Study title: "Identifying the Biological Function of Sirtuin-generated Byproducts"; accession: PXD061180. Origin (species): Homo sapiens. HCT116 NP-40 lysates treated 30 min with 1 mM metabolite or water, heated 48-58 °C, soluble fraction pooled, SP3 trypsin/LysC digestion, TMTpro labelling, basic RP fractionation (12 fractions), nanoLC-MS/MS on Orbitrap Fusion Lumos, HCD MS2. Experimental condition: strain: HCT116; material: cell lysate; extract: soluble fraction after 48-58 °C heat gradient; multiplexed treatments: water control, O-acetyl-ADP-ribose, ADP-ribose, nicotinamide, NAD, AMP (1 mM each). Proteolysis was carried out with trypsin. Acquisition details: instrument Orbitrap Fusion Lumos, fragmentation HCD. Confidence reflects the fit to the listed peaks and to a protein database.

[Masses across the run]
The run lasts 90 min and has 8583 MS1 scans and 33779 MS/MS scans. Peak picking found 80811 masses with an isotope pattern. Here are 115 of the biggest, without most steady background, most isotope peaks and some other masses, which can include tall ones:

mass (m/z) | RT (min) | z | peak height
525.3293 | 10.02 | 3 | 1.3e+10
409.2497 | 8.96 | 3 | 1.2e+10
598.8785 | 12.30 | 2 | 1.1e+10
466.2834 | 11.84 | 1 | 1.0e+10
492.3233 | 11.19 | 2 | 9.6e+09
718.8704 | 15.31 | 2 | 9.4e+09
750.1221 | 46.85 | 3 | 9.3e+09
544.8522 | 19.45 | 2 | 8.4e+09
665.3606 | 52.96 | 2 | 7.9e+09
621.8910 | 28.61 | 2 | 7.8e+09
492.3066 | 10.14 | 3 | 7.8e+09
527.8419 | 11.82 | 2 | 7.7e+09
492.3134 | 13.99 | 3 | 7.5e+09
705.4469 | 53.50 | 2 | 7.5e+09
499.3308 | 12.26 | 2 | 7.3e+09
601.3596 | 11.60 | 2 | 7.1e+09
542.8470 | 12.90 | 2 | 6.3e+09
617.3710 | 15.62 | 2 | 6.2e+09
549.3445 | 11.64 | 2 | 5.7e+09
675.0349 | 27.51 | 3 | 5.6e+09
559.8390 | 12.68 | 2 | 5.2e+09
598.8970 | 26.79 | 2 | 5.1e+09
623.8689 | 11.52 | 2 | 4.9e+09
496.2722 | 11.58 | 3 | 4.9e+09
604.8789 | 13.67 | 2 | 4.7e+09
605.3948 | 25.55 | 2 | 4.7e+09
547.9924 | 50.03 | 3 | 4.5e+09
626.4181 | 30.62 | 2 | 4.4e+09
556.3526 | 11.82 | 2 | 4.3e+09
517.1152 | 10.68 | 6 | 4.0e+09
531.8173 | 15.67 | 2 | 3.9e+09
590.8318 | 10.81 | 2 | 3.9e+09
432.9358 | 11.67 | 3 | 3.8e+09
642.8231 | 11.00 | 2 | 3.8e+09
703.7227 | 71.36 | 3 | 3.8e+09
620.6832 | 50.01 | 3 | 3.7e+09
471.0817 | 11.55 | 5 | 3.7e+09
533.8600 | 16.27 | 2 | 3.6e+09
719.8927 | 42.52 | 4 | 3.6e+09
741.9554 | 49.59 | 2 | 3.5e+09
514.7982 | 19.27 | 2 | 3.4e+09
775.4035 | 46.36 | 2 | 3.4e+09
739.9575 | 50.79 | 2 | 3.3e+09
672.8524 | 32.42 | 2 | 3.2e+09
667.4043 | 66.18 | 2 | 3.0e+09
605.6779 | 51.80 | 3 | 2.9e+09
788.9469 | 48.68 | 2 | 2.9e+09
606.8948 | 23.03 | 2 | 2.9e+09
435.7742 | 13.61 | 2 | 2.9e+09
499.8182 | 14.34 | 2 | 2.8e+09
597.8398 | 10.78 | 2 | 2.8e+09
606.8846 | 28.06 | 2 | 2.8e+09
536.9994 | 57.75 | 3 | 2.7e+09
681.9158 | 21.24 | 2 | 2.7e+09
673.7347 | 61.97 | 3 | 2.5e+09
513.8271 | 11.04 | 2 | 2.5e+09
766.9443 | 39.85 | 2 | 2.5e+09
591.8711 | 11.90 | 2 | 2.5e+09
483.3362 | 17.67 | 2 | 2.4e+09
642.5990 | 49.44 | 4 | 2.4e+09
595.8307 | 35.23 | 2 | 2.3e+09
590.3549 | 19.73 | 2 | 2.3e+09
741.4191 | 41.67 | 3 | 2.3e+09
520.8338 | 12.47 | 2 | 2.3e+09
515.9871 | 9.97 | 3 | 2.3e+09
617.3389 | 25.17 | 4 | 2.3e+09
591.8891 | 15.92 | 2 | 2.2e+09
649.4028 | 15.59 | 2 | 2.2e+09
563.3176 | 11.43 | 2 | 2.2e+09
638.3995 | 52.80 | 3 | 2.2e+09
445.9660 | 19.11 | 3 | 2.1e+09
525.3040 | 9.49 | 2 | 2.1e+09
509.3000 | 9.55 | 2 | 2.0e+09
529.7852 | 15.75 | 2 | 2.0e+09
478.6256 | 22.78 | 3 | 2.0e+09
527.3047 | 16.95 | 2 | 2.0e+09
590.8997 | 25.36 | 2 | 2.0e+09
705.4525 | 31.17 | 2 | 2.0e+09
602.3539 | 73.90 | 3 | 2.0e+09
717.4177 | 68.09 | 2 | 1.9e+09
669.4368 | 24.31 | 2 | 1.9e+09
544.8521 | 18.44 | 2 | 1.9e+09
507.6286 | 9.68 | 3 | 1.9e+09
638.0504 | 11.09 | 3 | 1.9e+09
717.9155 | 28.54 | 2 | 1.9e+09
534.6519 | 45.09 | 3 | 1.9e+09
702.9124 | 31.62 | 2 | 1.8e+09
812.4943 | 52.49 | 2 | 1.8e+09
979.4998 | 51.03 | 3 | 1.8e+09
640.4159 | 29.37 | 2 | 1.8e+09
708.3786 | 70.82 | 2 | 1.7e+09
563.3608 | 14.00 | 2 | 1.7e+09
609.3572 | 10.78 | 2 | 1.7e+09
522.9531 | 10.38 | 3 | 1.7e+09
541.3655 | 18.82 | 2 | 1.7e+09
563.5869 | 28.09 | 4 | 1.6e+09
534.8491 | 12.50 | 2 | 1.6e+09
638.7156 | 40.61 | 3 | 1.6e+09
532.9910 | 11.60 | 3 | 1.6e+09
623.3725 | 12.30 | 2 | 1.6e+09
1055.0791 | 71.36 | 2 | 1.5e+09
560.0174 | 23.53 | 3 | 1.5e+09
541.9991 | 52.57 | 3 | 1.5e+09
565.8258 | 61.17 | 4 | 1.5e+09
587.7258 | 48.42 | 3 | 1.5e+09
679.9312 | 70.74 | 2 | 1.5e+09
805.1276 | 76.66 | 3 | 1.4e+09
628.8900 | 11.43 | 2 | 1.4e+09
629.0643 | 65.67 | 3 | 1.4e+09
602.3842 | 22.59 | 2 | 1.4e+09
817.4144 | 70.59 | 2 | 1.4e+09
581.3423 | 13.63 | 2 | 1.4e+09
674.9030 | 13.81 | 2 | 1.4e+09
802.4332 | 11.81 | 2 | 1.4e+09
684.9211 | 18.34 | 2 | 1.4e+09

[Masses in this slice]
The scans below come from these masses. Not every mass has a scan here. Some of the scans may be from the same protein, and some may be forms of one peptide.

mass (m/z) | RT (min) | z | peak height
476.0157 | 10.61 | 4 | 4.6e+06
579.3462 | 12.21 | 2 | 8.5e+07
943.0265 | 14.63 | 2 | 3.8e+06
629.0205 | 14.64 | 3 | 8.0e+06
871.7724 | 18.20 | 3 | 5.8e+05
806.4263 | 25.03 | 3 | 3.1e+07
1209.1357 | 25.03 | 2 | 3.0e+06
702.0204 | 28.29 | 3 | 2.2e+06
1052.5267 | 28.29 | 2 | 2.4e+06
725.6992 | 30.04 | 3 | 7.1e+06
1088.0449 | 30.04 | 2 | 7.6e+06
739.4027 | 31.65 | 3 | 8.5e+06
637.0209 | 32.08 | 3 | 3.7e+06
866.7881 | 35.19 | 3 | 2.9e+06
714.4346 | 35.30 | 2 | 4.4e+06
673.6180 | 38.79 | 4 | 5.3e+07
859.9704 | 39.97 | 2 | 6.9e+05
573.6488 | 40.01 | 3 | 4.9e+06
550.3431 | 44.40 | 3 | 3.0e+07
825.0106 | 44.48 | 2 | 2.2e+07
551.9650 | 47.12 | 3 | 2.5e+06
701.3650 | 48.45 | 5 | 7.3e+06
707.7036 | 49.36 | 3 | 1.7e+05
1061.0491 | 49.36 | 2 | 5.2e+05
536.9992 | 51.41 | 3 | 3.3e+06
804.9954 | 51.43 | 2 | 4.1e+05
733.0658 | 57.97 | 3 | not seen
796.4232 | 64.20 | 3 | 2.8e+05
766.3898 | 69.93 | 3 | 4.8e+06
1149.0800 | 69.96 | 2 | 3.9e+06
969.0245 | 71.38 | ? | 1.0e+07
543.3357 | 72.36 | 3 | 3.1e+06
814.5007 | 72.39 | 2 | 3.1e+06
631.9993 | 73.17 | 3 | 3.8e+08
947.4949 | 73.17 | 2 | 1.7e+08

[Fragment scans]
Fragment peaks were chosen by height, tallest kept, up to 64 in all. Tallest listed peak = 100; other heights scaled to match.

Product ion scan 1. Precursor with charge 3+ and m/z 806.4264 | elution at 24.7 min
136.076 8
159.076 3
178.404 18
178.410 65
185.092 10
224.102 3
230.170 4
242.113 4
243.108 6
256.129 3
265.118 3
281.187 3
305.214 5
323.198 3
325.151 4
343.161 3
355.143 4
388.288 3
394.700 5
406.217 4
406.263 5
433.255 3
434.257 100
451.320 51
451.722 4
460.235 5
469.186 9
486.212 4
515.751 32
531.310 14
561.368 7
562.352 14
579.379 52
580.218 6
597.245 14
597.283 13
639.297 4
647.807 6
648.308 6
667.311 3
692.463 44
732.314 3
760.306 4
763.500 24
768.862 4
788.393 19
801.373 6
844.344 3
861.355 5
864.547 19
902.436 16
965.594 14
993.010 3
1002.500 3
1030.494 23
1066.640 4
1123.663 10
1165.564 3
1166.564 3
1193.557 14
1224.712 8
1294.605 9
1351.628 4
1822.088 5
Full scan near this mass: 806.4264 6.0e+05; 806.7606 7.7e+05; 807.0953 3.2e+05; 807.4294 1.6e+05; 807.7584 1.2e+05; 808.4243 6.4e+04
Explained peaks: 136.076 [immonium Y], 159.076 [TG internal], 243.108 [NQ internal], 265.118 [YT internal], 305.214 [cleaved tag], 355.143 [PPC[Carbamidomethyl] internal], 406.263 [a1], 434.257 [b1], 451.320 [y1], 469.186 [PPC[Carbamidomethyl]N internal], 531.310 [b2], 561.368 [y2-H2O], 562.352 [y2-NH3], 579.379 [y2], 597.245 [PPC[Carbamidomethyl]NQ internal], 692.463 [y3], 760.306 [PPC[Carbamidomethyl]NQY internal], 763.500 [y4], 788.393 [b4], 864.547 [y5], 902.436 [b5], 965.594 [y6], 1002.500 [a6], 1030.494 [b6], 1066.640 [y7], 1123.663 [y8], 1165.564 [a7], 1166.564 [a7 iso1], 1193.557 [b7], 1224.712 [y9], 1294.605 [b8], 1351.628 [b9]
Sequence: [TMTpro]-EPPC[Carbamidomethyl]NQYTGTTTALQK[TMTpro] (prob. 0.99)
From: Isoform 2 of cAMP-dependent protein kinase catalytic subunit beta (PRKACB, P22694-2)

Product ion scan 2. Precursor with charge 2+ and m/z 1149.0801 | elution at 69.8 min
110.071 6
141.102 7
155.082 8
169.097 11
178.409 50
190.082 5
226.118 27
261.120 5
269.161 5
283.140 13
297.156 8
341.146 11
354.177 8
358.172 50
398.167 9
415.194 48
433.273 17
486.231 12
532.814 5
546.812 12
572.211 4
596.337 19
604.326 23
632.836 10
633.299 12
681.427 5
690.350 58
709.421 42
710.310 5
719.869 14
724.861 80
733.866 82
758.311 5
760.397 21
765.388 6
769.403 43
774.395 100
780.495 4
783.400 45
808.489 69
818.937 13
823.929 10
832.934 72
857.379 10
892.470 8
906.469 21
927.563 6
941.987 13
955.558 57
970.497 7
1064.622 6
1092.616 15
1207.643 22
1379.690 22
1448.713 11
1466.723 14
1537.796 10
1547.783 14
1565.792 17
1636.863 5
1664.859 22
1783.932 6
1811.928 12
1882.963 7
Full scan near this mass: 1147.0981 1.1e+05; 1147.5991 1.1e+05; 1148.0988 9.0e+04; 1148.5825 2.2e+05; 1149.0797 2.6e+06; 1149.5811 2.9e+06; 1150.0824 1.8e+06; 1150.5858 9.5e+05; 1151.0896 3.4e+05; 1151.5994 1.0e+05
Explained peaks: 110.071 [immonium H], 141.102 [PA-CO internal], 155.082 [GP internal], 169.097 [PA internal], 190.082 [y2], 226.118 [AGP internal], 261.120 [y3], 283.140 [GPAG internal], 297.156 [AGPA internal], 341.146 [y4-NH3], 358.172 [y4], 398.167 [y5-NH3], 415.194 [y5], 433.273 [b1], 486.231 [y6], 596.337 [b2], 633.299 [y7], 681.427 [a3], 690.350 [b9 2+], 709.421 [b3], 724.861 [b10-H2O 2+], 733.866 [b10 2+], 774.395 [b11-H2O 2+], 780.495 [a4], 783.400 [b11 2+], 808.489 [b4], 823.929 [b12-H2O 2+], 832.934 [b12 2+], 906.469 [b13 2+], 927.563 [a5], 941.987 [b14 2+], 955.558 [b5], 970.497 [b15 2+], 1064.622 [a6], 1092.616 [b6], 1207.643 [b7], 1379.690 [b9], 1448.713 [b10-H2O], 1466.723 [b10], 1537.796 [a11], 1547.783 [b11-H2O], 1565.792 [b11], 1636.863 [a12], 1664.859 [b12], 1783.932 [a13], 1811.928 [b13], 1882.963 [b14]
Sequence: [TMTpro]-QYLVFHDGDSVVFAGPAGN (prob. 0.99)
From: Acylamino-acid-releasing enzyme (APEH, P13798)

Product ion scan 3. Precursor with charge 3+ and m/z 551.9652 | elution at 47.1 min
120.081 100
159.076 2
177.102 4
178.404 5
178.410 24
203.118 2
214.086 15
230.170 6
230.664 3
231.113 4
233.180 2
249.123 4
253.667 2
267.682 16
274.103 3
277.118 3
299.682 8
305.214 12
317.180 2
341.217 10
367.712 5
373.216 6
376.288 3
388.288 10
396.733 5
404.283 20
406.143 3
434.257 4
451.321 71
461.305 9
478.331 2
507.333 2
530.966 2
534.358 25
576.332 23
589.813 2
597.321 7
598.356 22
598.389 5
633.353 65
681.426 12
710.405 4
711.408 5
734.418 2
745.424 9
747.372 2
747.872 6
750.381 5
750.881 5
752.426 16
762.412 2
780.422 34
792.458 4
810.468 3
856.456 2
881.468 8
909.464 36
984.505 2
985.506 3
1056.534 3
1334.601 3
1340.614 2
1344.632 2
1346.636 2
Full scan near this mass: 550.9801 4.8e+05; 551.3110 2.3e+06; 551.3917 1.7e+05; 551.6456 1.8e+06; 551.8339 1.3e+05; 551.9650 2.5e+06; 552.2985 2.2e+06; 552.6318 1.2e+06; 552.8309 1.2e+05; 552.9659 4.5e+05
Explained peaks: 120.081 [immonium F], 249.123 [FE-CO internal], 267.682 [y2-CH4SO 2+], 277.118 [FE internal], 299.682 [y2 2+], 305.214 [cleaved tag], 341.217 [y3-CH4SO 2+], 373.216 [y3 2+], 376.288 [a1], 404.283 [b1], 451.321 [y1], 461.305 [b2], 534.358 [y2-CH4SO], 576.332 [b3], 598.356 [y2], 633.353 [b4], 681.426 [y3-CH4SO], 745.424 [y3], 752.426 [a5], 762.412 [b5-H2O], 780.422 [b5], 810.468 [y4-CH4SO], 856.456 [y4-H2O], 881.468 [a6], 909.464 [b6], 1056.534 [b7]
Sequence: [TMTpro]-VGDGFEFM[Oxidation]K[TMTpro] (prob. 0.99)
From: Spermidine synthase (SRM, P19623)

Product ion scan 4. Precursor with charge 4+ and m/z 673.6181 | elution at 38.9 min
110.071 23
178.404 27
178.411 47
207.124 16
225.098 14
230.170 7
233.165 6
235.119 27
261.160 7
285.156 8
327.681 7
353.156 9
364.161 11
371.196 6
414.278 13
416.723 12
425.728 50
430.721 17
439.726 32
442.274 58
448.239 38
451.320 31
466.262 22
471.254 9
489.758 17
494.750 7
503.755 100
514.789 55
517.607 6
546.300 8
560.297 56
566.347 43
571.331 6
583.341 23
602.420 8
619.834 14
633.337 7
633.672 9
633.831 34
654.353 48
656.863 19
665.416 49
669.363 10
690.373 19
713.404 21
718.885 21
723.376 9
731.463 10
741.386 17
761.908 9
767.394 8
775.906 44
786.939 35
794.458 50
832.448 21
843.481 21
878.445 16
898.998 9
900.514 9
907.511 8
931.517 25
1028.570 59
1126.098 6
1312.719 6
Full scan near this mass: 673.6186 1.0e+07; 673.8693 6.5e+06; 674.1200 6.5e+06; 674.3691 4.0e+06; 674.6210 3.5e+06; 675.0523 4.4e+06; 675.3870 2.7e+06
Explained peaks: 110.071 [immonium H], 207.124 [PH-CO internal], 225.098 [SH internal], 235.119 [PH internal], 261.160 [b2-H2O 2+], 285.156 [IGN internal], 327.681 [b3 2+], 353.156 [SHQ internal], 364.161 [PHE internal], 371.196 [b4 2+], 414.278 [a1], 430.721 [b5-H2O 2+], 439.726 [b5 2+], 442.274 [b1], 451.320 [y1], 466.262 [y5 2+], 494.750 [b6-H2O 2+], 503.755 [b6 2+], 514.789 [y6 2+], 517.607 [b11 3+], 560.297 [b7 2+], 566.347 [y2], 571.331 [y7 2+], 619.834 [y8-NH3 2+], 633.337 [b14 3+], 633.672 [b14 3+ iso1], 633.831 [b8 2+], 654.353 [b3], 656.863 [y9 2+], 665.416 [y3], 669.363 [p-NH3 4+], 690.373 [b9 2+], 713.404 [y10 2+], 718.885 [b10 2+], 723.376 [b4-H2O], 741.386 [b4], 767.394 [b11-NH3 2+], 775.906 [b11 2+], 786.939 [y11 2+], 794.458 [y4], 832.448 [b12 2+], 843.481 [y12 2+], 878.445 [b5], 898.998 [y13-NH3 2+], 907.511 [y13 2+], 931.517 [y5], 1028.570 [y6], 1312.719 [y9]
Sequence: [TMTpro]-HPDSHQLFIGNLPHEVDK[TMTpro] (prob. 0.99)
From: Ras GTPase-activating protein-binding protein 1 (G3BP1, Q13283)

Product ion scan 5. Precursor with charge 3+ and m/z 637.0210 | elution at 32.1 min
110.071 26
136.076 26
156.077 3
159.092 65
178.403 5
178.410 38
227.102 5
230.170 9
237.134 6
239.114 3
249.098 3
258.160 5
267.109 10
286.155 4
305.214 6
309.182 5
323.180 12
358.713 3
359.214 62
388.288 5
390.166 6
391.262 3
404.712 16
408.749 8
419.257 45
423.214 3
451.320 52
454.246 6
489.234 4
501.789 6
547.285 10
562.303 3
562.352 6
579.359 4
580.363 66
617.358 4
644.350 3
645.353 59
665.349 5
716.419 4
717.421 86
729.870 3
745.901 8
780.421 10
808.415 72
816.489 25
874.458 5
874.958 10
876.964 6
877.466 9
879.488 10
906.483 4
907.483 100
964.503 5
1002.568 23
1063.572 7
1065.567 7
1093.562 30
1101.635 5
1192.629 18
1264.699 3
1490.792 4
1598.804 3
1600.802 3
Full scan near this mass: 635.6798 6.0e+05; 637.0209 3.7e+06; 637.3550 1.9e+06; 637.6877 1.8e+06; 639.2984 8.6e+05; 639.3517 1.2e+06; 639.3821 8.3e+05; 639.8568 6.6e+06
Explained peaks: 110.071 [immonium H], 136.076 [immonium Y], 159.092 [immonium W], 227.102 [PE internal], 237.134 [VH internal], 239.114 [HE-CO internal], 249.098 [HE-H2O internal], 258.160 [VW-CO internal], 267.109 [HE internal], 286.155 [VW internal], 305.214 [cleaved tag], 359.214 [y3 2+], 390.166 [PEY internal], 391.262 [a1], 408.749 [y4 2+], 419.257 [b1], 423.214 [WVH internal], 451.320 [y1], 489.234 [PEYV internal], 501.789 [y5 2+], 562.352 [y2-H2O], 580.363 [y2], 617.358 [a3], 645.353 [b3], 665.349 [b8 2+], 717.421 [y3], 729.870 [b9 2+], 745.901 [y9 2+], 780.421 [a4], 808.415 [b4], 816.489 [y4], 879.488 [a5], 907.483 [b5], 1002.568 [y5], 1065.567 [a6], 1093.562 [b6], 1101.635 [y6], 1192.629 [b7], 1264.699 [y7], 1490.792 [y9]
Sequence: [TMTpro]-NPEYVWVHEK[TMTpro] (prob. 0.99)
From: Probable ATP-dependent RNA helicase DDX10 (DDX10, Q13206)

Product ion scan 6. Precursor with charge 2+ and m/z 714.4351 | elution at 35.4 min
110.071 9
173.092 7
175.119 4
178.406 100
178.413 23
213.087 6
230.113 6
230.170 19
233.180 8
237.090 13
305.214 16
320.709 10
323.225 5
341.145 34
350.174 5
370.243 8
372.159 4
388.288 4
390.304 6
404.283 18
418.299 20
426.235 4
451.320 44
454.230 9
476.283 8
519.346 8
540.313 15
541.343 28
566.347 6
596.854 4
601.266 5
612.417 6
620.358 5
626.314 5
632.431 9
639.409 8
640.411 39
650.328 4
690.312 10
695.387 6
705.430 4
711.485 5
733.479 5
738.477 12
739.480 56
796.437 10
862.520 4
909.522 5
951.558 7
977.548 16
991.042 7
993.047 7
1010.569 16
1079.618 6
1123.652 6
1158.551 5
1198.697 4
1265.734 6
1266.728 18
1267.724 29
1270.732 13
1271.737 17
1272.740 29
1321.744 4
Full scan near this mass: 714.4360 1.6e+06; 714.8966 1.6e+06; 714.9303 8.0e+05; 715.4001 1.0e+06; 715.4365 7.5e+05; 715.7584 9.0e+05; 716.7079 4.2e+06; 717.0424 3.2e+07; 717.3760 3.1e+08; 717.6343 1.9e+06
Explained peaks: 305.214 [cleaved tag], 390.304 [a1], 418.299 [b1], 451.320 [y1], 519.346 [b2], 566.347 [y2], 632.431 [b3], 695.387 [y3], 705.430 [p-H2O 2+], 733.479 [b4], 796.437 [y4], 862.520 [b5], 909.522 [y5], 977.548 [b6], 1010.569 [y6]
Sequence: [TMTpro]-LTLTEDK[TMTpro] (prob. 0.99)
From: POC1 centriolar protein homolog A (POC1A, Q8NBT0) (or a close relative)

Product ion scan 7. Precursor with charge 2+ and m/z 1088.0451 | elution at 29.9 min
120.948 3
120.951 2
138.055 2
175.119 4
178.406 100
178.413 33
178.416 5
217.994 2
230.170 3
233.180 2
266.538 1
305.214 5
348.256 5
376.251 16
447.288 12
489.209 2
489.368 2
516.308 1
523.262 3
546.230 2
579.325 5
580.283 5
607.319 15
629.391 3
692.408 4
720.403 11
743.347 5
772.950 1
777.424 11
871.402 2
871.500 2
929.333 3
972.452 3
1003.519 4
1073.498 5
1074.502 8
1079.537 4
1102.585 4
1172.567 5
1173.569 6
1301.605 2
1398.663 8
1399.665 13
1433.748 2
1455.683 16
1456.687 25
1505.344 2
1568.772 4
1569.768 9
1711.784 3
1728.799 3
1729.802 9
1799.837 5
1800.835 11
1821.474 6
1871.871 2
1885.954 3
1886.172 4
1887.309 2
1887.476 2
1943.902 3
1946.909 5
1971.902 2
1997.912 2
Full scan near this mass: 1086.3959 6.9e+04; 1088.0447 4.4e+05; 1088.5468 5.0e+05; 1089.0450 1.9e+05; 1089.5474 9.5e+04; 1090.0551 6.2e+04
Explained peaks: 175.119 [y1], 305.214 [cleaved tag], 348.256 [a1], 376.251 [b1], 447.288 [b2], 523.262 [y4], 579.325 [a3], 580.283 [y5], 607.319 [b3], 692.408 [a4], 720.403 [b4], 743.347 [y6], 777.424 [b5], 871.402 [y7], 972.452 [y8], 1003.519 [b7], 1073.498 [y9], 1079.537 [p-NH3 2+], 1102.585 [b8], 1172.567 [y10], 1173.569 [y10 iso1], 1301.605 [y11], 1398.663 [y12], 1399.665 [y12 iso1], 1455.683 [y13], 1456.687 [y13 iso1], 1568.772 [y14], 1711.784 [y15-NH3], 1728.799 [y15], 1799.837 [y16]
Sequence: [TMTpro]-AAC[Carbamidomethyl]LGPEVTTQYGGQYR (prob. 0.99)
From: Acylamino-acid-releasing enzyme (APEH, P13798)

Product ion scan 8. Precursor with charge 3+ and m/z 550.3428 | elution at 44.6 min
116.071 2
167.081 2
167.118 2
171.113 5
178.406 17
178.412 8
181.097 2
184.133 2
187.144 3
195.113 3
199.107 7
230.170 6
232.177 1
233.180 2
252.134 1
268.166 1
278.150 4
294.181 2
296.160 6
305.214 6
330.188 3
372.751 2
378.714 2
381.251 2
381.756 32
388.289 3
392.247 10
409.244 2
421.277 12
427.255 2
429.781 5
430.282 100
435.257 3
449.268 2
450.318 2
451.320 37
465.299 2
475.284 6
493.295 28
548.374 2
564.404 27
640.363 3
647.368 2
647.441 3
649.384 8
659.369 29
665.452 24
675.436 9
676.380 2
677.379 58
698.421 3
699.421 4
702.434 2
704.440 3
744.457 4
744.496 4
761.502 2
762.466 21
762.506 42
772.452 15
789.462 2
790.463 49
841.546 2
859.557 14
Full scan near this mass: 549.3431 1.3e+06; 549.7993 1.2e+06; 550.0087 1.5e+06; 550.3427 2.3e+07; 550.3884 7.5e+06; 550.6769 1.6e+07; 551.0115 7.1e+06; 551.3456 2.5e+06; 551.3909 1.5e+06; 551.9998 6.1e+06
Explained peaks: 167.118 [PP-CO internal], 171.113 [TP-CO internal], 181.097 [TP-H2O internal], 195.113 [PP internal], 199.107 [TP internal], 278.150 [PPT-H2O internal], 296.160 [PPT internal], 305.214 [cleaved tag], 372.751 [y4-H2O 2+], 381.756 [y4 2+], 392.247 [b1], 409.244 [LPPT internal], 421.277 [y5-H2O 2+], 430.282 [y5 2+], 451.320 [y1], 465.299 [a2], 475.284 [b2-H2O], 493.295 [b2], 564.404 [y2], 647.441 [y3-H2O], 649.384 [a4], 659.369 [b4-H2O], 665.452 [y3], 677.379 [b4], 744.496 [y4-H2O], 762.466 [a5], 762.506 [y4], 772.452 [b5-H2O], 790.463 [b5], 841.546 [y5-H2O], 859.557 [y5]
Sequence: [TMTpro]-STPSLPPTLK[TMTpro] (prob. 0.99)
From: Acylamino-acid-releasing enzyme (APEH, P13798)

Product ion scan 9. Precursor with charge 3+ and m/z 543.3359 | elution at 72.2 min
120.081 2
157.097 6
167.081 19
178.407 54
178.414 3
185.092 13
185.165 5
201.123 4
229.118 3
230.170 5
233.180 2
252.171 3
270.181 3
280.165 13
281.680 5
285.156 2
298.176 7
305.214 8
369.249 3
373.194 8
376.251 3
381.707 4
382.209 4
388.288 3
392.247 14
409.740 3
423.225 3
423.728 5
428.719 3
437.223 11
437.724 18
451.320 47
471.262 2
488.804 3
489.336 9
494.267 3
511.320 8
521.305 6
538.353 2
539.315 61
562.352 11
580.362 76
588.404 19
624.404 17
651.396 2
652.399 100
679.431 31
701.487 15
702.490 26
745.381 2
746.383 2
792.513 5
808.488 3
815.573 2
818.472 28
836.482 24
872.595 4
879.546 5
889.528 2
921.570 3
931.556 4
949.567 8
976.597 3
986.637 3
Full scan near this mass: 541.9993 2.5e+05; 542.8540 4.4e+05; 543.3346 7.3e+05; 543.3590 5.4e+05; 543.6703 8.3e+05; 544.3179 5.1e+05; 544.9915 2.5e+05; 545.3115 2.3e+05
Explained peaks: 120.081 [immonium F], 157.097 [PS-CO internal], 167.081 [PS-H2O internal], 185.092 [PS internal], 201.123 [SL internal], 229.118 [VE internal], 280.165 [IPS-H2O internal], 281.680 [y2-H2O 2+], 298.176 [IPS internal], 305.214 [cleaved tag], 392.247 [b1], 451.320 [y1], 488.804 [y6 2+], 511.320 [a2], 521.305 [b2-H2O], 539.315 [b2], 562.352 [y2-H2O], 580.362 [y2], 624.404 [a3], 652.399 [b3], 679.431 [y3], 792.513 [y4], 808.488 [a5], 818.472 [b5-H2O], 836.482 [b5], 879.546 [y5], 921.570 [a6], 931.556 [b6-H2O], 949.567 [b6], 976.597 [y6]
Sequence: [TMTpro]-SFIPSLVEK[TMTpro] (prob. 0.99)
From: Ribosome biogenesis protein BOP1 (BOP1, Q14137)

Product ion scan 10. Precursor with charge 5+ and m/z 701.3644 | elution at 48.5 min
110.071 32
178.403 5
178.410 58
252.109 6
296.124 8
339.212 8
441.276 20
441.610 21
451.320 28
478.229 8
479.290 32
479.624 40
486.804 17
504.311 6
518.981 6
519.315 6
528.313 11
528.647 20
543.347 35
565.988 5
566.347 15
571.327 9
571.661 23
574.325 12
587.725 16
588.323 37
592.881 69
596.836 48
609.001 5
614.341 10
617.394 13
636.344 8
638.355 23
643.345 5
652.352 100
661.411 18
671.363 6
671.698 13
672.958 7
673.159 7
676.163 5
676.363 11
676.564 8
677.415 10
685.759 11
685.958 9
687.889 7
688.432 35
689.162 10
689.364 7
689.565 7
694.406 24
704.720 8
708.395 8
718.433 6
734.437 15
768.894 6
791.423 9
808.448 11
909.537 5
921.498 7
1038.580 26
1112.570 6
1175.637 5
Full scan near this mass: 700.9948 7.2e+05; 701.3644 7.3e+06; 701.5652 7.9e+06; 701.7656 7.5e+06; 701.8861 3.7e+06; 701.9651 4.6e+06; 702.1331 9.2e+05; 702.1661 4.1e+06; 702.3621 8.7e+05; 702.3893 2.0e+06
Explained peaks: no ion series assigned
Sequence: unidentified

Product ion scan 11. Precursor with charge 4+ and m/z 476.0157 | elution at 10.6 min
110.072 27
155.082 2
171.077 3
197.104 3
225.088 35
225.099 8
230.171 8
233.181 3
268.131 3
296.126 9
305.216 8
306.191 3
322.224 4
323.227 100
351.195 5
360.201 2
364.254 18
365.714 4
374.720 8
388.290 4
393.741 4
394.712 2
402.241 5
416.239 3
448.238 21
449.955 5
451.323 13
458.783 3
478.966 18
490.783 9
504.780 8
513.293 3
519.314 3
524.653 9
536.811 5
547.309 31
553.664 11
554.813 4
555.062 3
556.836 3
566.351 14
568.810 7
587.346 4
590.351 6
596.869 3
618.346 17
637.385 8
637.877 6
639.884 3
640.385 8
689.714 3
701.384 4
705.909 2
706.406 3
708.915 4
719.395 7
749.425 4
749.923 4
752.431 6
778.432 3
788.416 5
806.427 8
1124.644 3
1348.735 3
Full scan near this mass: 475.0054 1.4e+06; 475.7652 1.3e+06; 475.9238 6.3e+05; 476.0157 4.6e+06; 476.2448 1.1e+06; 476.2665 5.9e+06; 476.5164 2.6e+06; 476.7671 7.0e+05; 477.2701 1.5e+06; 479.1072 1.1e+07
Explained peaks: 305.216 [cleaved tag], 365.714 [b4-H2O 2+], 374.720 [b4 2+], 448.238 [b5 2+], 451.323 [y1], 504.780 [b6 2+], 566.351 [y2], 568.810 [b7 2+], 637.385 [y3]
Sequence: [TMTpro]-RAESM[Oxidation]LQQADK[TMTpro] (prob. 0.99)
From: Plastin-3 (PLS3, P13797)

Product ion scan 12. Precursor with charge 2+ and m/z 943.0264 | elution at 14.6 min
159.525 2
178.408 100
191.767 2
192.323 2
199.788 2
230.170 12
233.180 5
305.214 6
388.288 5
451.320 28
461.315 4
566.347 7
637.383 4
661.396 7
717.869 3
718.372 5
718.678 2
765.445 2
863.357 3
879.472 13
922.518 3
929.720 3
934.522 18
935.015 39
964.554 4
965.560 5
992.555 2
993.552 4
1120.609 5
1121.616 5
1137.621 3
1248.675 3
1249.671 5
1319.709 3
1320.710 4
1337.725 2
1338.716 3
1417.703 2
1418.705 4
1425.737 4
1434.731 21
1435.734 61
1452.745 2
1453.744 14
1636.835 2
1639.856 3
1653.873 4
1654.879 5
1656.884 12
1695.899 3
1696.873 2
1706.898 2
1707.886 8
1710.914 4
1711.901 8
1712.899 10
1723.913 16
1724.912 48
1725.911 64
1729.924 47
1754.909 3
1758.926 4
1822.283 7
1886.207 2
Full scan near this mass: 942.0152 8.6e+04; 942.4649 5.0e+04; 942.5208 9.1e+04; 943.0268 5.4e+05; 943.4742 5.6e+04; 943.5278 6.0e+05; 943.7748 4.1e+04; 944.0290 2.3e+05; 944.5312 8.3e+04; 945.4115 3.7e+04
Against scan 11, this peptide measures about 16.00 Da lighter. The peaks in common include scan 11's y1, y2 and y3.
Explained peaks: 305.214 [cleaved tag], 451.320 [y1], 461.315 [b1], 566.347 [y2], 637.383 [y3], 661.396 [b3], 717.869 [b10 2+], 718.372 [b10 2+ iso1], 765.445 [y4], 879.472 [b5], 934.522 [p-NH3 2+], 935.015 [p-NH3 2+ iso1], 964.554 [a6], 965.560 [a6 iso1], 992.555 [b6], 1120.609 [b7], 1121.616 [b7 iso1], 1137.621 [y7], 1248.675 [b8], 1319.709 [b9], 1320.710 [b9 iso1], 1417.703 [b10-NH3], 1434.731 [b10]
Sequence: [TMTpro]-RAESMLQQADK[TMTpro] (prob. 0.99)
From: Plastin-3 (PLS3, P13797)

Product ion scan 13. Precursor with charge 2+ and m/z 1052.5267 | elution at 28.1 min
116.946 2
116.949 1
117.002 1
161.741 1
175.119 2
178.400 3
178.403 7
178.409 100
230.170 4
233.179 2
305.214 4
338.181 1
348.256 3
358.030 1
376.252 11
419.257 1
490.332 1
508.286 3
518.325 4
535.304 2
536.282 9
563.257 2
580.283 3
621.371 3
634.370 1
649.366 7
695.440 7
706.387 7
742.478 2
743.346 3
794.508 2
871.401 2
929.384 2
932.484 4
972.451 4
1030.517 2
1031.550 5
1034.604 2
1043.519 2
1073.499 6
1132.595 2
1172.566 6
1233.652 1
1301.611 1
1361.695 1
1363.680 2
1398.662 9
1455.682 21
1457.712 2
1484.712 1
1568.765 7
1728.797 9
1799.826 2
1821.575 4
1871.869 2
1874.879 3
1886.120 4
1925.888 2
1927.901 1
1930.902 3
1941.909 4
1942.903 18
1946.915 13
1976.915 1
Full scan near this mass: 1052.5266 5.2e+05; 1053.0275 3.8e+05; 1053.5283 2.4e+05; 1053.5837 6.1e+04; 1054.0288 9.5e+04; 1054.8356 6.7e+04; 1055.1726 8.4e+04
Against scan 7, the neutral mass is about 71.04 Da lighter. Shared peaks include that scan's y8, y9, y10, y11, y12, y13, y14 and y15. Shifted by that mass: that scan's b3 to 536.282 (b2 here), b4 to 649.366 (b3 here), b5 to 706.387 (b4 here), b7 to 932.484 (b6 here), b8 to 1031.550 (b7 here).
Explained peaks: 175.119 [y1], 305.214 [cleaved tag], 338.181 [y2], 348.256 [a1], 376.252 [b1], 508.286 [a2], 536.282 [b2], 563.257 [y5-NH3], 580.283 [y5], 621.371 [a3], 649.366 [b3], 706.387 [b4], 743.346 [y6], 871.401 [y7], 932.484 [b6], 972.451 [y8], 1031.550 [b7], 1043.519 [p-H2O 2+], 1073.499 [y9], 1132.595 [b8], 1172.566 [y10], 1233.652 [b9], 1301.611 [y11], 1361.695 [b10], 1398.662 [y12], 1455.682 [y13], 1568.765 [y14], 1728.797 [y15]
Sequence: [TMTpro]-AC[Carbamidomethyl]LGPEVTTQYGGQYR (prob. 0.99)
From: Acylamino-acid-releasing enzyme (APEH, P13798)

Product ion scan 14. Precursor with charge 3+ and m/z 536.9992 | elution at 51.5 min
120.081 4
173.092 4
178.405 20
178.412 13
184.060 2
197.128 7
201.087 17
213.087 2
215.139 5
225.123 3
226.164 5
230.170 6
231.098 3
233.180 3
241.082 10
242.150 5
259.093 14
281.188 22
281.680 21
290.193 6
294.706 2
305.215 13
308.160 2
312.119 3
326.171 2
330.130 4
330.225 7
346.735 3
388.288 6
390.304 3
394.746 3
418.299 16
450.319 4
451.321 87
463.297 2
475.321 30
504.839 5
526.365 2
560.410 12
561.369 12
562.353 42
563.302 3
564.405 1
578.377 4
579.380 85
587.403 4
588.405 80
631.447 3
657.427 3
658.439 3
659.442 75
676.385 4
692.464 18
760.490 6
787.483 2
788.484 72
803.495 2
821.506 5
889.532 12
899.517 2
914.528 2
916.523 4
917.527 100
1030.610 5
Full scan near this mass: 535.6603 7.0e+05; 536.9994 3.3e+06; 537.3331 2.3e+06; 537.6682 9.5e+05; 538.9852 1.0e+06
Explained peaks: 173.092 [AE-CO internal], 201.087 [AE internal], 226.164 [y1 2+], 231.098 [EE-CO internal], 241.082 [EE-H2O internal], 242.150 [IQ internal], 259.093 [EE internal], 281.680 [y2-NH3 2+], 290.193 [y2 2+], 305.215 [cleaved tag], 312.119 [AEE-H2O internal], 330.130 [AEE internal], 346.735 [y3 2+], 390.304 [a1], 418.299 [b1], 451.321 [y1], 475.321 [b2], 560.410 [a3], 561.369 [y2-H2O], 562.353 [y2-NH3], 579.380 [y2], 588.405 [b3], 631.447 [a4], 659.442 [b4], 692.464 [y3], 760.490 [a5], 788.484 [b5], 803.495 [y4-H2O], 821.506 [y4], 889.532 [a6], 899.517 [b6-H2O], 917.527 [b6], 1030.610 [b7]
Sequence: [TMTpro]-LGLAEEIQK[TMTpro] (prob. 0.99)
From: Biliverdin reductase A (BLVRA, P53004)

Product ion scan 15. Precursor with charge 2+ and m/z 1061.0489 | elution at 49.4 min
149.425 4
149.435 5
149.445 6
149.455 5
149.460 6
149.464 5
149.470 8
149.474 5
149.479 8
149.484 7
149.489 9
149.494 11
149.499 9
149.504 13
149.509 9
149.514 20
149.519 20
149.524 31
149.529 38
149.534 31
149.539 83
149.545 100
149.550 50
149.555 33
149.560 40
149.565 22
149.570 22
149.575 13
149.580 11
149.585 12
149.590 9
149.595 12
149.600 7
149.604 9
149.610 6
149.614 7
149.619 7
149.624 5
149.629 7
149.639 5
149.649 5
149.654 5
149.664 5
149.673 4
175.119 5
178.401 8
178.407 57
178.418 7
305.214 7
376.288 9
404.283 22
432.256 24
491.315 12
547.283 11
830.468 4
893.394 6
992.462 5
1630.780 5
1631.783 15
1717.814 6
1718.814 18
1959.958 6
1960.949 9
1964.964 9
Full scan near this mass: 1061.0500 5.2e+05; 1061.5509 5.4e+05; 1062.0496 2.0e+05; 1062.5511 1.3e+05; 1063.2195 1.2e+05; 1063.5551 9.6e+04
Explained peaks: 175.119 [y1], 305.214 [cleaved tag], 376.288 [a1], 404.283 [b1], 432.256 [y4], 491.315 [b2], 547.283 [y5], 830.468 [b6], 893.394 [y9], 992.462 [y10], 1630.780 [y16], 1717.814 [y17]
Sequence: [TMTpro]-VSPGGQWLVSGSDDGSLR (prob. 0.90)
From: Ribosome biogenesis protein BOP1 (BOP1, Q14137)

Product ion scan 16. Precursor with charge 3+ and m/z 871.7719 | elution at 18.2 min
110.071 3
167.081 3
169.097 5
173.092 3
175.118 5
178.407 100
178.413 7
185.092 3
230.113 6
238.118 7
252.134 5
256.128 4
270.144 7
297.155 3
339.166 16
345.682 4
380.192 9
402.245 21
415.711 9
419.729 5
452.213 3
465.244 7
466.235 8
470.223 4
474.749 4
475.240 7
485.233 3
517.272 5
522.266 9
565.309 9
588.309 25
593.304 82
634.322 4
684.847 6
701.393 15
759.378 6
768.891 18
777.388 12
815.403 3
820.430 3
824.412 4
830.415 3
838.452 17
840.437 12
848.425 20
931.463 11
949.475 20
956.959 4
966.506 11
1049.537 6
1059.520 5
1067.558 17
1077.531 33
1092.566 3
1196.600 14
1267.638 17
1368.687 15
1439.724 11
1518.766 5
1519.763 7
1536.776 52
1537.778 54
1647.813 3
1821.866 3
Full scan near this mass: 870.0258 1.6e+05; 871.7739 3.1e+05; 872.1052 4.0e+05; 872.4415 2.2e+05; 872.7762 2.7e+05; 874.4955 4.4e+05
Explained peaks: 110.071 [immonium H], 167.081 [PS-H2O internal], 169.097 [AP internal], 173.092 [AT internal], 175.118 [y1], 185.092 [PS internal], 230.113 [TQ internal], 238.118 [APS-H2O internal], 252.134 [PAT-H2O internal], 256.128 [APS internal], 270.144 [PAT internal], 297.155 [QPA internal], 402.245 [y3], 419.729 [y7 2+], 465.244 [b1], 470.223 [PATAE internal], 474.749 [y8-H2O 2+], 485.233 [PSATQ internal], 517.272 [y4], 522.266 [b2], 565.309 [a3], 588.309 [y5], 593.304 [b3], 634.322 [y11 2+], 684.847 [y12 2+], 701.393 [y6], 759.378 [b5-H2O], 768.891 [y14 2+], 777.388 [b5], 820.430 [a6], 824.412 [y15-NH3 2+], 830.415 [b6-H2O], 838.452 [y7], 848.425 [b6], 931.463 [b7-H2O], 949.475 [b7], 956.959 [b16 2+], 966.506 [y8], 1049.537 [a8], 1059.520 [b8-H2O], 1067.558 [y9], 1077.531 [b8], 1196.600 [y10], 1267.638 [y11], 1368.687 [y12], 1439.724 [y13], 1518.766 [y14-H2O], 1519.763 [y14-H2O iso1], 1536.776 [y14], 1537.778 [y14 iso1]
Sequence: [TMTpro]-C[Carbamidomethyl]GAPSATQPATAETQHIADQVR (prob. 0.99)
From: Cystatin-B (CSTB, P04080)

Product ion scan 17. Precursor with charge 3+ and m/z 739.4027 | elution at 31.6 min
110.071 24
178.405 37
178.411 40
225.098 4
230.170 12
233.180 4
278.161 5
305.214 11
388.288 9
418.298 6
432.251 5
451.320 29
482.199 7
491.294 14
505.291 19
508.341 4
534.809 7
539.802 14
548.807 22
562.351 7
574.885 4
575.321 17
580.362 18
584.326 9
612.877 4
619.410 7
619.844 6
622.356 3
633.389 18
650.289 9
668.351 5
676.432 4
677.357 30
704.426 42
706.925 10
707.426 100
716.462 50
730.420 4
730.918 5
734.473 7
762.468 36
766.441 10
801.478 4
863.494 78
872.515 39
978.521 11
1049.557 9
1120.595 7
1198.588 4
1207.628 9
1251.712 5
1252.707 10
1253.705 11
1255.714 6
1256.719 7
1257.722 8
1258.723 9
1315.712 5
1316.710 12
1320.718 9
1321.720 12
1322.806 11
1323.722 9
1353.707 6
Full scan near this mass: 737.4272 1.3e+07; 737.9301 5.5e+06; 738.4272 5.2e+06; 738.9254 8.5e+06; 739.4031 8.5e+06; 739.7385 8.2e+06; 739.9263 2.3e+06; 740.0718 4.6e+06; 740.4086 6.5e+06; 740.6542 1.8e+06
Explained peaks: 110.071 [immonium H], 225.098 [HS internal], 305.214 [cleaved tag], 418.298 [b1], 432.251 [y4 2+], 451.320 [y1], 505.291 [b8 2+], 539.802 [b9-H2O 2+], 548.807 [b9 2+], 562.351 [b3], 575.321 [b10-H2O 2+], 580.362 [y2], 584.326 [b10 2+], 619.844 [b11 2+], 633.389 [b4], 668.351 [b12-H2O 2+], 676.432 [a5], 677.357 [b12 2+], 704.426 [b5], 766.441 [y3], 801.478 [b6], 863.494 [y4], 872.515 [b7], 978.521 [y5], 1049.557 [y6], 1120.595 [y7], 1207.628 [y8], 1353.707 [b12]
Sequence: [TMTpro]-LSGAAPAHSAADPWEK[TMTpro] (prob. 0.99)
From: Protein PIMREG (PIMREG, Q9BSJ6)

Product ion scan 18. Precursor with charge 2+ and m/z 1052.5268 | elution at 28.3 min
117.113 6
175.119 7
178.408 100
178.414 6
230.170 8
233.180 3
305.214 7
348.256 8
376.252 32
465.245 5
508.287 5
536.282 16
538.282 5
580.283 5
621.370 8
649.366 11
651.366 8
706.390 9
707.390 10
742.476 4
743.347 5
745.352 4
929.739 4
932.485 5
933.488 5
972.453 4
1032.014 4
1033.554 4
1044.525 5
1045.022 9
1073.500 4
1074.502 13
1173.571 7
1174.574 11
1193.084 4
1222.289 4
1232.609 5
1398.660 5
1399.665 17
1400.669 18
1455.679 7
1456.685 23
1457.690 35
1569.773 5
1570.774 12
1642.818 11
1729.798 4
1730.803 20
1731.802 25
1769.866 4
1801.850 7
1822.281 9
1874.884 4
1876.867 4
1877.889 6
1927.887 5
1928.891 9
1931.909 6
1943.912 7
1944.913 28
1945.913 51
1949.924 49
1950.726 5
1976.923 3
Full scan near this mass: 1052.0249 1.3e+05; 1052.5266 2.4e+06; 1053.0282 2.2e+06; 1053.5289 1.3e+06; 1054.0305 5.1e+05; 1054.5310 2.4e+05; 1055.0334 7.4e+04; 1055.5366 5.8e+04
Same precursor as scan 13 and at about the same time. The peaks in common include that scan's b6, y1, y5, y6, y8, y9, y12 and y13.
Explained peaks: 175.119 [y1], 305.214 [cleaved tag], 348.256 [a1], 376.252 [b1], 508.287 [a2], 536.282 [b2], 580.283 [y5], 621.370 [a3], 649.366 [b3], 706.390 [b4], 743.347 [y6], 932.485 [b6], 933.488 [b6 iso1], 972.453 [y8], 1073.500 [y9], 1398.660 [y12], 1455.679 [y13]
Sequence: [TMTpro]-AC[Carbamidomethyl]LGPEVTTQYGGQYR (prob. 0.99)
From: Acylamino-acid-releasing enzyme (APEH, P13798)

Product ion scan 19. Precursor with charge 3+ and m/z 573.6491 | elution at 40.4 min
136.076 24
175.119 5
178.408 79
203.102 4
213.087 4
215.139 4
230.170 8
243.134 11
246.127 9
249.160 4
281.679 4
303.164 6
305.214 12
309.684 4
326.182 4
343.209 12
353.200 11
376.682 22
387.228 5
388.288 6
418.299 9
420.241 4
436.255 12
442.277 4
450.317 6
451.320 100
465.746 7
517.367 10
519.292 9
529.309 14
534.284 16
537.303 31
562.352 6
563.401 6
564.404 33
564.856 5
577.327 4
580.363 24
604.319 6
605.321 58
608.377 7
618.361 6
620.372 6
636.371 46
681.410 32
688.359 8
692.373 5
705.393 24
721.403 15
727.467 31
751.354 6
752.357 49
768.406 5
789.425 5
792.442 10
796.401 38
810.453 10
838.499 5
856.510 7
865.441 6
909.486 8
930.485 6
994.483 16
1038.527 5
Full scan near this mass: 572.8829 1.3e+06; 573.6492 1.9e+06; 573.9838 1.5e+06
Explained peaks: 281.679 [y2-H2O 2+], 305.214 [cleaved tag], 436.255 [b1], 451.320 [y1], 519.292 [b2-H2O], 537.303 [b2], 562.352 [y2-H2O], 580.363 [y2], 608.377 [a3], 618.361 [b3-H2O], 636.371 [b3], 681.410 [y3], 768.406 [a4], 792.442 [y4-H2O], 796.401 [b4], 810.453 [y4], 909.486 [b5], 1038.527 [b6]
Sequence: [TMTpro]-MTVC[Carbamidomethyl]LETEK[TMTpro] (prob. 0.99)
From: Biliverdin reductase A (BLVRA, P53004)

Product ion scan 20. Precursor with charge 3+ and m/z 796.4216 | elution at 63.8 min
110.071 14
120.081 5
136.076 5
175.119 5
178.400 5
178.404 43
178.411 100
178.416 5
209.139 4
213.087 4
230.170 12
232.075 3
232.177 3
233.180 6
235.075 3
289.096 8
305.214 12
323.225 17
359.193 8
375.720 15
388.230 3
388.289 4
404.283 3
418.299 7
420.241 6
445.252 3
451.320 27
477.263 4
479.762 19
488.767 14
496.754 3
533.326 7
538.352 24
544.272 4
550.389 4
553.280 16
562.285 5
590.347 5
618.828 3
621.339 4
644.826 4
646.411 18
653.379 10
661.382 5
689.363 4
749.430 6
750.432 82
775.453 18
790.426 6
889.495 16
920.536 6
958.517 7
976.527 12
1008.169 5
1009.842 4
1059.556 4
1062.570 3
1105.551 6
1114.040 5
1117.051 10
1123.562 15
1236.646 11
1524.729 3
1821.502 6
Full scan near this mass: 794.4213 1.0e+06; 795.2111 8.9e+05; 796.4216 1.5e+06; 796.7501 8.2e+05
Explained peaks: 213.087 [PD internal], 232.075 [C[Carbamidomethyl]A internal], 235.075 [SM[Oxidation] internal], 289.096 [C[Carbamidomethyl]AG internal], 305.214 [cleaved tag], 375.720 [y4 2+], 420.241 [b1], 451.320 [y1], 533.326 [b2], 538.352 [y2], 646.411 [b3], 653.379 [y3], 750.432 [y4], 775.453 [b4], 889.495 [b5], 920.536 [y6], 958.517 [b6-H2O], 976.527 [b6], 1105.551 [b7-H2O], 1123.562 [b7], 1236.646 [b8], 1524.729 [b11]
Sequence: [TMTpro]-DLLENSM[Oxidation]LC[Carbamidomethyl]AGIPDSK[TMTpro] (prob. 0.99)
From: Kallikrein-7 (KLK7, P49862)

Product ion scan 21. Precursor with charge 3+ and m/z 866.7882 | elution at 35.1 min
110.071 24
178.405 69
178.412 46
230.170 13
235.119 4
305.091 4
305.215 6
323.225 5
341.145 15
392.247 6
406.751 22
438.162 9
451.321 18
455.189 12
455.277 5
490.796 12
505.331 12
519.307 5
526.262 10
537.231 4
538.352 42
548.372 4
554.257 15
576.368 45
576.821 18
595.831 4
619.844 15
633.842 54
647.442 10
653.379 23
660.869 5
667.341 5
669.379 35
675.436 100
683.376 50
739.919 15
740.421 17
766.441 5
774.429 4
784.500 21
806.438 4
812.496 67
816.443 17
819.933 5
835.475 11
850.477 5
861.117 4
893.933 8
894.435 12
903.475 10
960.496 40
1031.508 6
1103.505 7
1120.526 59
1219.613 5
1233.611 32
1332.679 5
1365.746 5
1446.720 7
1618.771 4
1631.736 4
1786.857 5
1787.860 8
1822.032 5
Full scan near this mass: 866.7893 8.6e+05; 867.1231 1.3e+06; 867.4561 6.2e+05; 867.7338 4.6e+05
Explained peaks: 110.071 [immonium H], 235.119 [HP internal], 305.091 [C[Carbamidomethyl]GS internal], 305.215 [cleaved tag], 341.145 [PAGD internal], 392.247 [b1], 406.751 [b5 2+], 451.321 [y1], 455.189 [PAGDN internal], 455.277 [b6 2+], 490.796 [b7 2+], 505.331 [b2], 519.307 [b8 2+], 538.352 [y2], 548.372 [a3], 554.257 [PAGDNV internal], 576.368 [b3], 576.821 [b9 2+], 633.842 [b10 2+], 647.442 [a4], 653.379 [y3], 675.436 [b4], 683.376 [b11 2+], 739.919 [b12 2+], 740.421 [b12 2+ iso1], 784.500 [a5], 812.496 [b5], 816.443 [y4], 819.933 [b13 2+], 861.117 [p-NH3 3+], 893.933 [y14 2+], 894.435 [y14 2+ iso1], 903.475 [y5], 960.496 [y6], 1103.505 [y7-NH3], 1120.526 [y7], 1233.611 [y8], 1332.679 [y9], 1365.746 [b11], 1446.720 [y10], 1618.771 [y12], 1786.857 [y14], 1787.860 [y14 iso1]
Sequence: [TMTpro]-SLAVHPAGDNVIC[Carbamidomethyl]GSYDSK[TMTpro] (prob. 0.99)
From: Ribosome biogenesis protein BOP1 (BOP1, Q14137)

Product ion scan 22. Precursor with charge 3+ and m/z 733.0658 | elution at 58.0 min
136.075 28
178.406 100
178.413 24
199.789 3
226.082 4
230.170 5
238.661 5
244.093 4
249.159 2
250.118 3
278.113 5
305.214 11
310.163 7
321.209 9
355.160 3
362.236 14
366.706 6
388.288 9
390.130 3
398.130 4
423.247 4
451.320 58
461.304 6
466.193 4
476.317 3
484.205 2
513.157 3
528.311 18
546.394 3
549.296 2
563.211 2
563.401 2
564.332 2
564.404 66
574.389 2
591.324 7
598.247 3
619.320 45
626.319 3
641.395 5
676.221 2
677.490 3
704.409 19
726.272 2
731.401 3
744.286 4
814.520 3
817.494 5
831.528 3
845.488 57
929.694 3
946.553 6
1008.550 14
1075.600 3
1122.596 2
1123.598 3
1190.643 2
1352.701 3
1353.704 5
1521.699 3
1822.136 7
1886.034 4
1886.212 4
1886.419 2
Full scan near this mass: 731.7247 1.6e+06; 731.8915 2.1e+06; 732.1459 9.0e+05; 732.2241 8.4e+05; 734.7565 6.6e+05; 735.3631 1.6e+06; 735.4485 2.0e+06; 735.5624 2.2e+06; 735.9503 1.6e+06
Explained peaks: 136.075 [immonium Y], 226.082 [NE-H2O internal], 244.093 [NE internal], 250.118 [YN-CO internal], 278.113 [YN internal], 305.214 [cleaved tag], 362.236 [b1], 451.320 [y1], 546.394 [y2-H2O], 564.404 [y2], 591.324 [a3], 619.320 [b3], 677.490 [y3], 817.494 [a5], 831.528 [y5], 845.488 [b5], 946.553 [y6], 1008.550 [b6], 1075.600 [y7], 1122.596 [b7], 1352.701 [y9]
Sequence: [TMTpro]-GPC[Carbamidomethyl]IIYNEDN[Ammonia-loss]GIIK[TMTpro] (prob. 0.70)
From: Large ribosomal subunit protein uL4 (RPL4, P36578), if the peptide is right

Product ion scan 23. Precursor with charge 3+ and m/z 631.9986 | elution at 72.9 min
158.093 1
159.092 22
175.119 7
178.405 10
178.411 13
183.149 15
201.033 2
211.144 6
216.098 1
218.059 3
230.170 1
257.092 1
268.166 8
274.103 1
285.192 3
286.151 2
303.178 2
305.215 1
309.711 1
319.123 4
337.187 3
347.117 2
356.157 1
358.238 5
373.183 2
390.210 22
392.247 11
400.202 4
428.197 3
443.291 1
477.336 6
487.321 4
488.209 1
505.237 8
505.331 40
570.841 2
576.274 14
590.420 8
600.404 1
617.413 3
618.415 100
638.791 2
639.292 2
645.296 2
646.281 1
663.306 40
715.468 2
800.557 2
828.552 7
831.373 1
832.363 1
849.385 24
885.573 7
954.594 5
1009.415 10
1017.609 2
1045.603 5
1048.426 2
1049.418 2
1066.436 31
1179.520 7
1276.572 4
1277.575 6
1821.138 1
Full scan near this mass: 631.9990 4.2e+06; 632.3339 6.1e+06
Explained peaks: 158.093 [y1-NH3], 159.092 [immonium W], 175.119 [y1], 183.149 [LP-CO internal], 211.144 [LP internal], 216.098 [SQ internal], 218.059 [GC[Carbamidomethyl] internal], 268.166 [PLG internal], 274.103 [SAD internal], 286.151 [y2-NH3], 303.178 [y2], 305.215 [cleaved tag], 319.123 [C[Carbamidomethyl]W-CO internal], 347.117 [C[Carbamidomethyl]W internal], 373.183 [y3-NH3], 390.210 [y3], 392.247 [b1], 428.197 [PLGC[Carbamidomethyl] internal], 477.336 [a2], 487.321 [b2-H2O], 488.209 [y4-NH3], 505.237 [y4], 505.331 [b2], 576.274 [y5], 590.420 [a3], 600.404 [b3-H2O], 618.415 [b3], 638.791 [y11 2+], 639.292 [y11 2+ iso1], 645.296 [y6-H2O], 646.281 [y6-NH3], 663.306 [y6], 715.468 [b4], 800.557 [a5], 828.552 [b5], 831.373 [y7-H2O], 832.363 [y7-NH3], 849.385 [y7], 885.573 [b6], 1009.415 [y8], 1017.609 [a7], 1045.603 [b7], 1048.426 [y9-H2O], 1049.418 [y9-NH3], 1066.436 [y9], 1179.520 [y10], 1276.572 [y11], 1277.575 [y11 iso1]
Sequence: [TMTpro]-SLLPLGC[Carbamidomethyl]WSADSQR (prob. 0.99)
From: Acylamino-acid-releasing enzyme (APEH, P13798)

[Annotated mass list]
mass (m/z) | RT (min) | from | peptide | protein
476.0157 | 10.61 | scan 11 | [TMTpro]-RAESM[Oxidation]LQQADK[TMTpro] | PLS3
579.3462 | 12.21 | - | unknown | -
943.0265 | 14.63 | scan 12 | [TMTpro]-RAESMLQQADK[TMTpro] | PLS3
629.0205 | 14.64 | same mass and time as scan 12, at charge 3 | [TMTpro]-RAESMLQQADK[TMTpro] | PLS3
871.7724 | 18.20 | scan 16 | [TMTpro]-C[Carbamidomethyl]GAPSATQPATAETQHIADQVR | CSTB
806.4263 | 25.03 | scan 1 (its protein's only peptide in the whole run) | [TMTpro]-EPPC[Carbamidomethyl]NQYTGTTTALQK[TMTpro] | PRKACB (rests on one peptide)
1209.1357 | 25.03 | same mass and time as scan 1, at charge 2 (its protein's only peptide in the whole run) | [TMTpro]-EPPC[Carbamidomethyl]NQYTGTTTALQK[TMTpro] | PRKACB (rests on one peptide)
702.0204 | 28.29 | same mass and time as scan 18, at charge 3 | [TMTpro]-AC[Carbamidomethyl]LGPEVTTQYGGQYR | APEH
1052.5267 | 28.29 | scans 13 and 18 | [TMTpro]-AC[Carbamidomethyl]LGPEVTTQYGGQYR | APEH
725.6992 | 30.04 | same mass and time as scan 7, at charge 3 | [TMTpro]-AAC[Carbamidomethyl]LGPEVTTQYGGQYR | APEH
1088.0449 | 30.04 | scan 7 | [TMTpro]-AAC[Carbamidomethyl]LGPEVTTQYGGQYR | APEH
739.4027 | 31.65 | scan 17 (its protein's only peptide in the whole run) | [TMTpro]-LSGAAPAHSAADPWEK[TMTpro] | PIMREG (rests on one peptide)
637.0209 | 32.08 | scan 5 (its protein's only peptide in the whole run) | [TMTpro]-NPEYVWVHEK[TMTpro] | DDX10 (rests on one peptide)
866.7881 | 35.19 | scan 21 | [TMTpro]-SLAVHPAGDNVIC[Carbamidomethyl]GSYDSK[TMTpro] | BOP1
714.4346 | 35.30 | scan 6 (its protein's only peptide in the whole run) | [TMTpro]-LTLTEDK[TMTpro] | POC1A (or a close relative) (rests on one peptide)
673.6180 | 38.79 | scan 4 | [TMTpro]-HPDSHQLFIGNLPHEVDK[TMTpro] | G3BP1
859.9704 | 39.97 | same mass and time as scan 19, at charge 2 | [TMTpro]-MTVC[Carbamidomethyl]LETEK[TMTpro] | BLVRA
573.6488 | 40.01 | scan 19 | [TMTpro]-MTVC[Carbamidomethyl]LETEK[TMTpro] | BLVRA
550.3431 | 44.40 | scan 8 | [TMTpro]-STPSLPPTLK[TMTpro] | APEH
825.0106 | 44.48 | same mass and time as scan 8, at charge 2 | [TMTpro]-STPSLPPTLK[TMTpro] | APEH
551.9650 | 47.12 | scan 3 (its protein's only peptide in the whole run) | [TMTpro]-VGDGFEFM[Oxidation]K[TMTpro] | SRM (rests on one peptide)
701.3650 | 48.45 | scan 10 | unknown | -
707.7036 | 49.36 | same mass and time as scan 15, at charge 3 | [TMTpro]-VSPGGQWLVSGSDDGSLR | BOP1
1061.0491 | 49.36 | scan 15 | [TMTpro]-VSPGGQWLVSGSDDGSLR | BOP1
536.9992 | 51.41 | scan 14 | [TMTpro]-LGLAEEIQK[TMTpro] | BLVRA
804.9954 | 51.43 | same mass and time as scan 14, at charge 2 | [TMTpro]-LGLAEEIQK[TMTpro] | BLVRA
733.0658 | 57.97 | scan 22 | [TMTpro]-GPC[Carbamidomethyl]IIYNEDN[Ammonia-loss]GIIK[TMTpro] (uncertain) | RPL4, if the peptide is right
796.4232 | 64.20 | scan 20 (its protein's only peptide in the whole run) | [TMTpro]-DLLENSM[Oxidation]LC[Carbamidomethyl]AGIPDSK[TMTpro] | KLK7 (rests on one peptide)
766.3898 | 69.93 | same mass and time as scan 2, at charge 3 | [TMTpro]-QYLVFHDGDSVVFAGPAGN | APEH
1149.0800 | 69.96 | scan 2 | [TMTpro]-QYLVFHDGDSVVFAGPAGN | APEH
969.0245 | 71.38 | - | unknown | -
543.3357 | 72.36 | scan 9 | [TMTpro]-SFIPSLVEK[TMTpro] | BOP1
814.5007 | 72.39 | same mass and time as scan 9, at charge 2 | [TMTpro]-SFIPSLVEK[TMTpro] | BOP1
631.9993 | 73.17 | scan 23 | [TMTpro]-SLLPLGC[Carbamidomethyl]WSADSQR | APEH
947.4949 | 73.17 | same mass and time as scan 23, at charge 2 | [TMTpro]-SLLPLGC[Carbamidomethyl]WSADSQR | APEH

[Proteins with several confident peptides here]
- Scans 2, 7, 8, 13, 18 and 23: 5 peptides of Acylamino-acid-releasing enzyme (APEH, P13798). These scans cover residues 28-44, 66-84, 362-375 and 425-434 of its 732 residues.
- Scans 9, 15 and 21: 3 peptides of Ribosome biogenesis protein BOP1 (BOP1, Q14137). These scans cover residues 245-253, 421-438 and 625-643 of its 746 residues.
- Scans 14 and 19: 2 peptides of Biliverdin reductase A (BLVRA, P53004). These scans cover residues 201-209 and 282-290 of its 296 residues.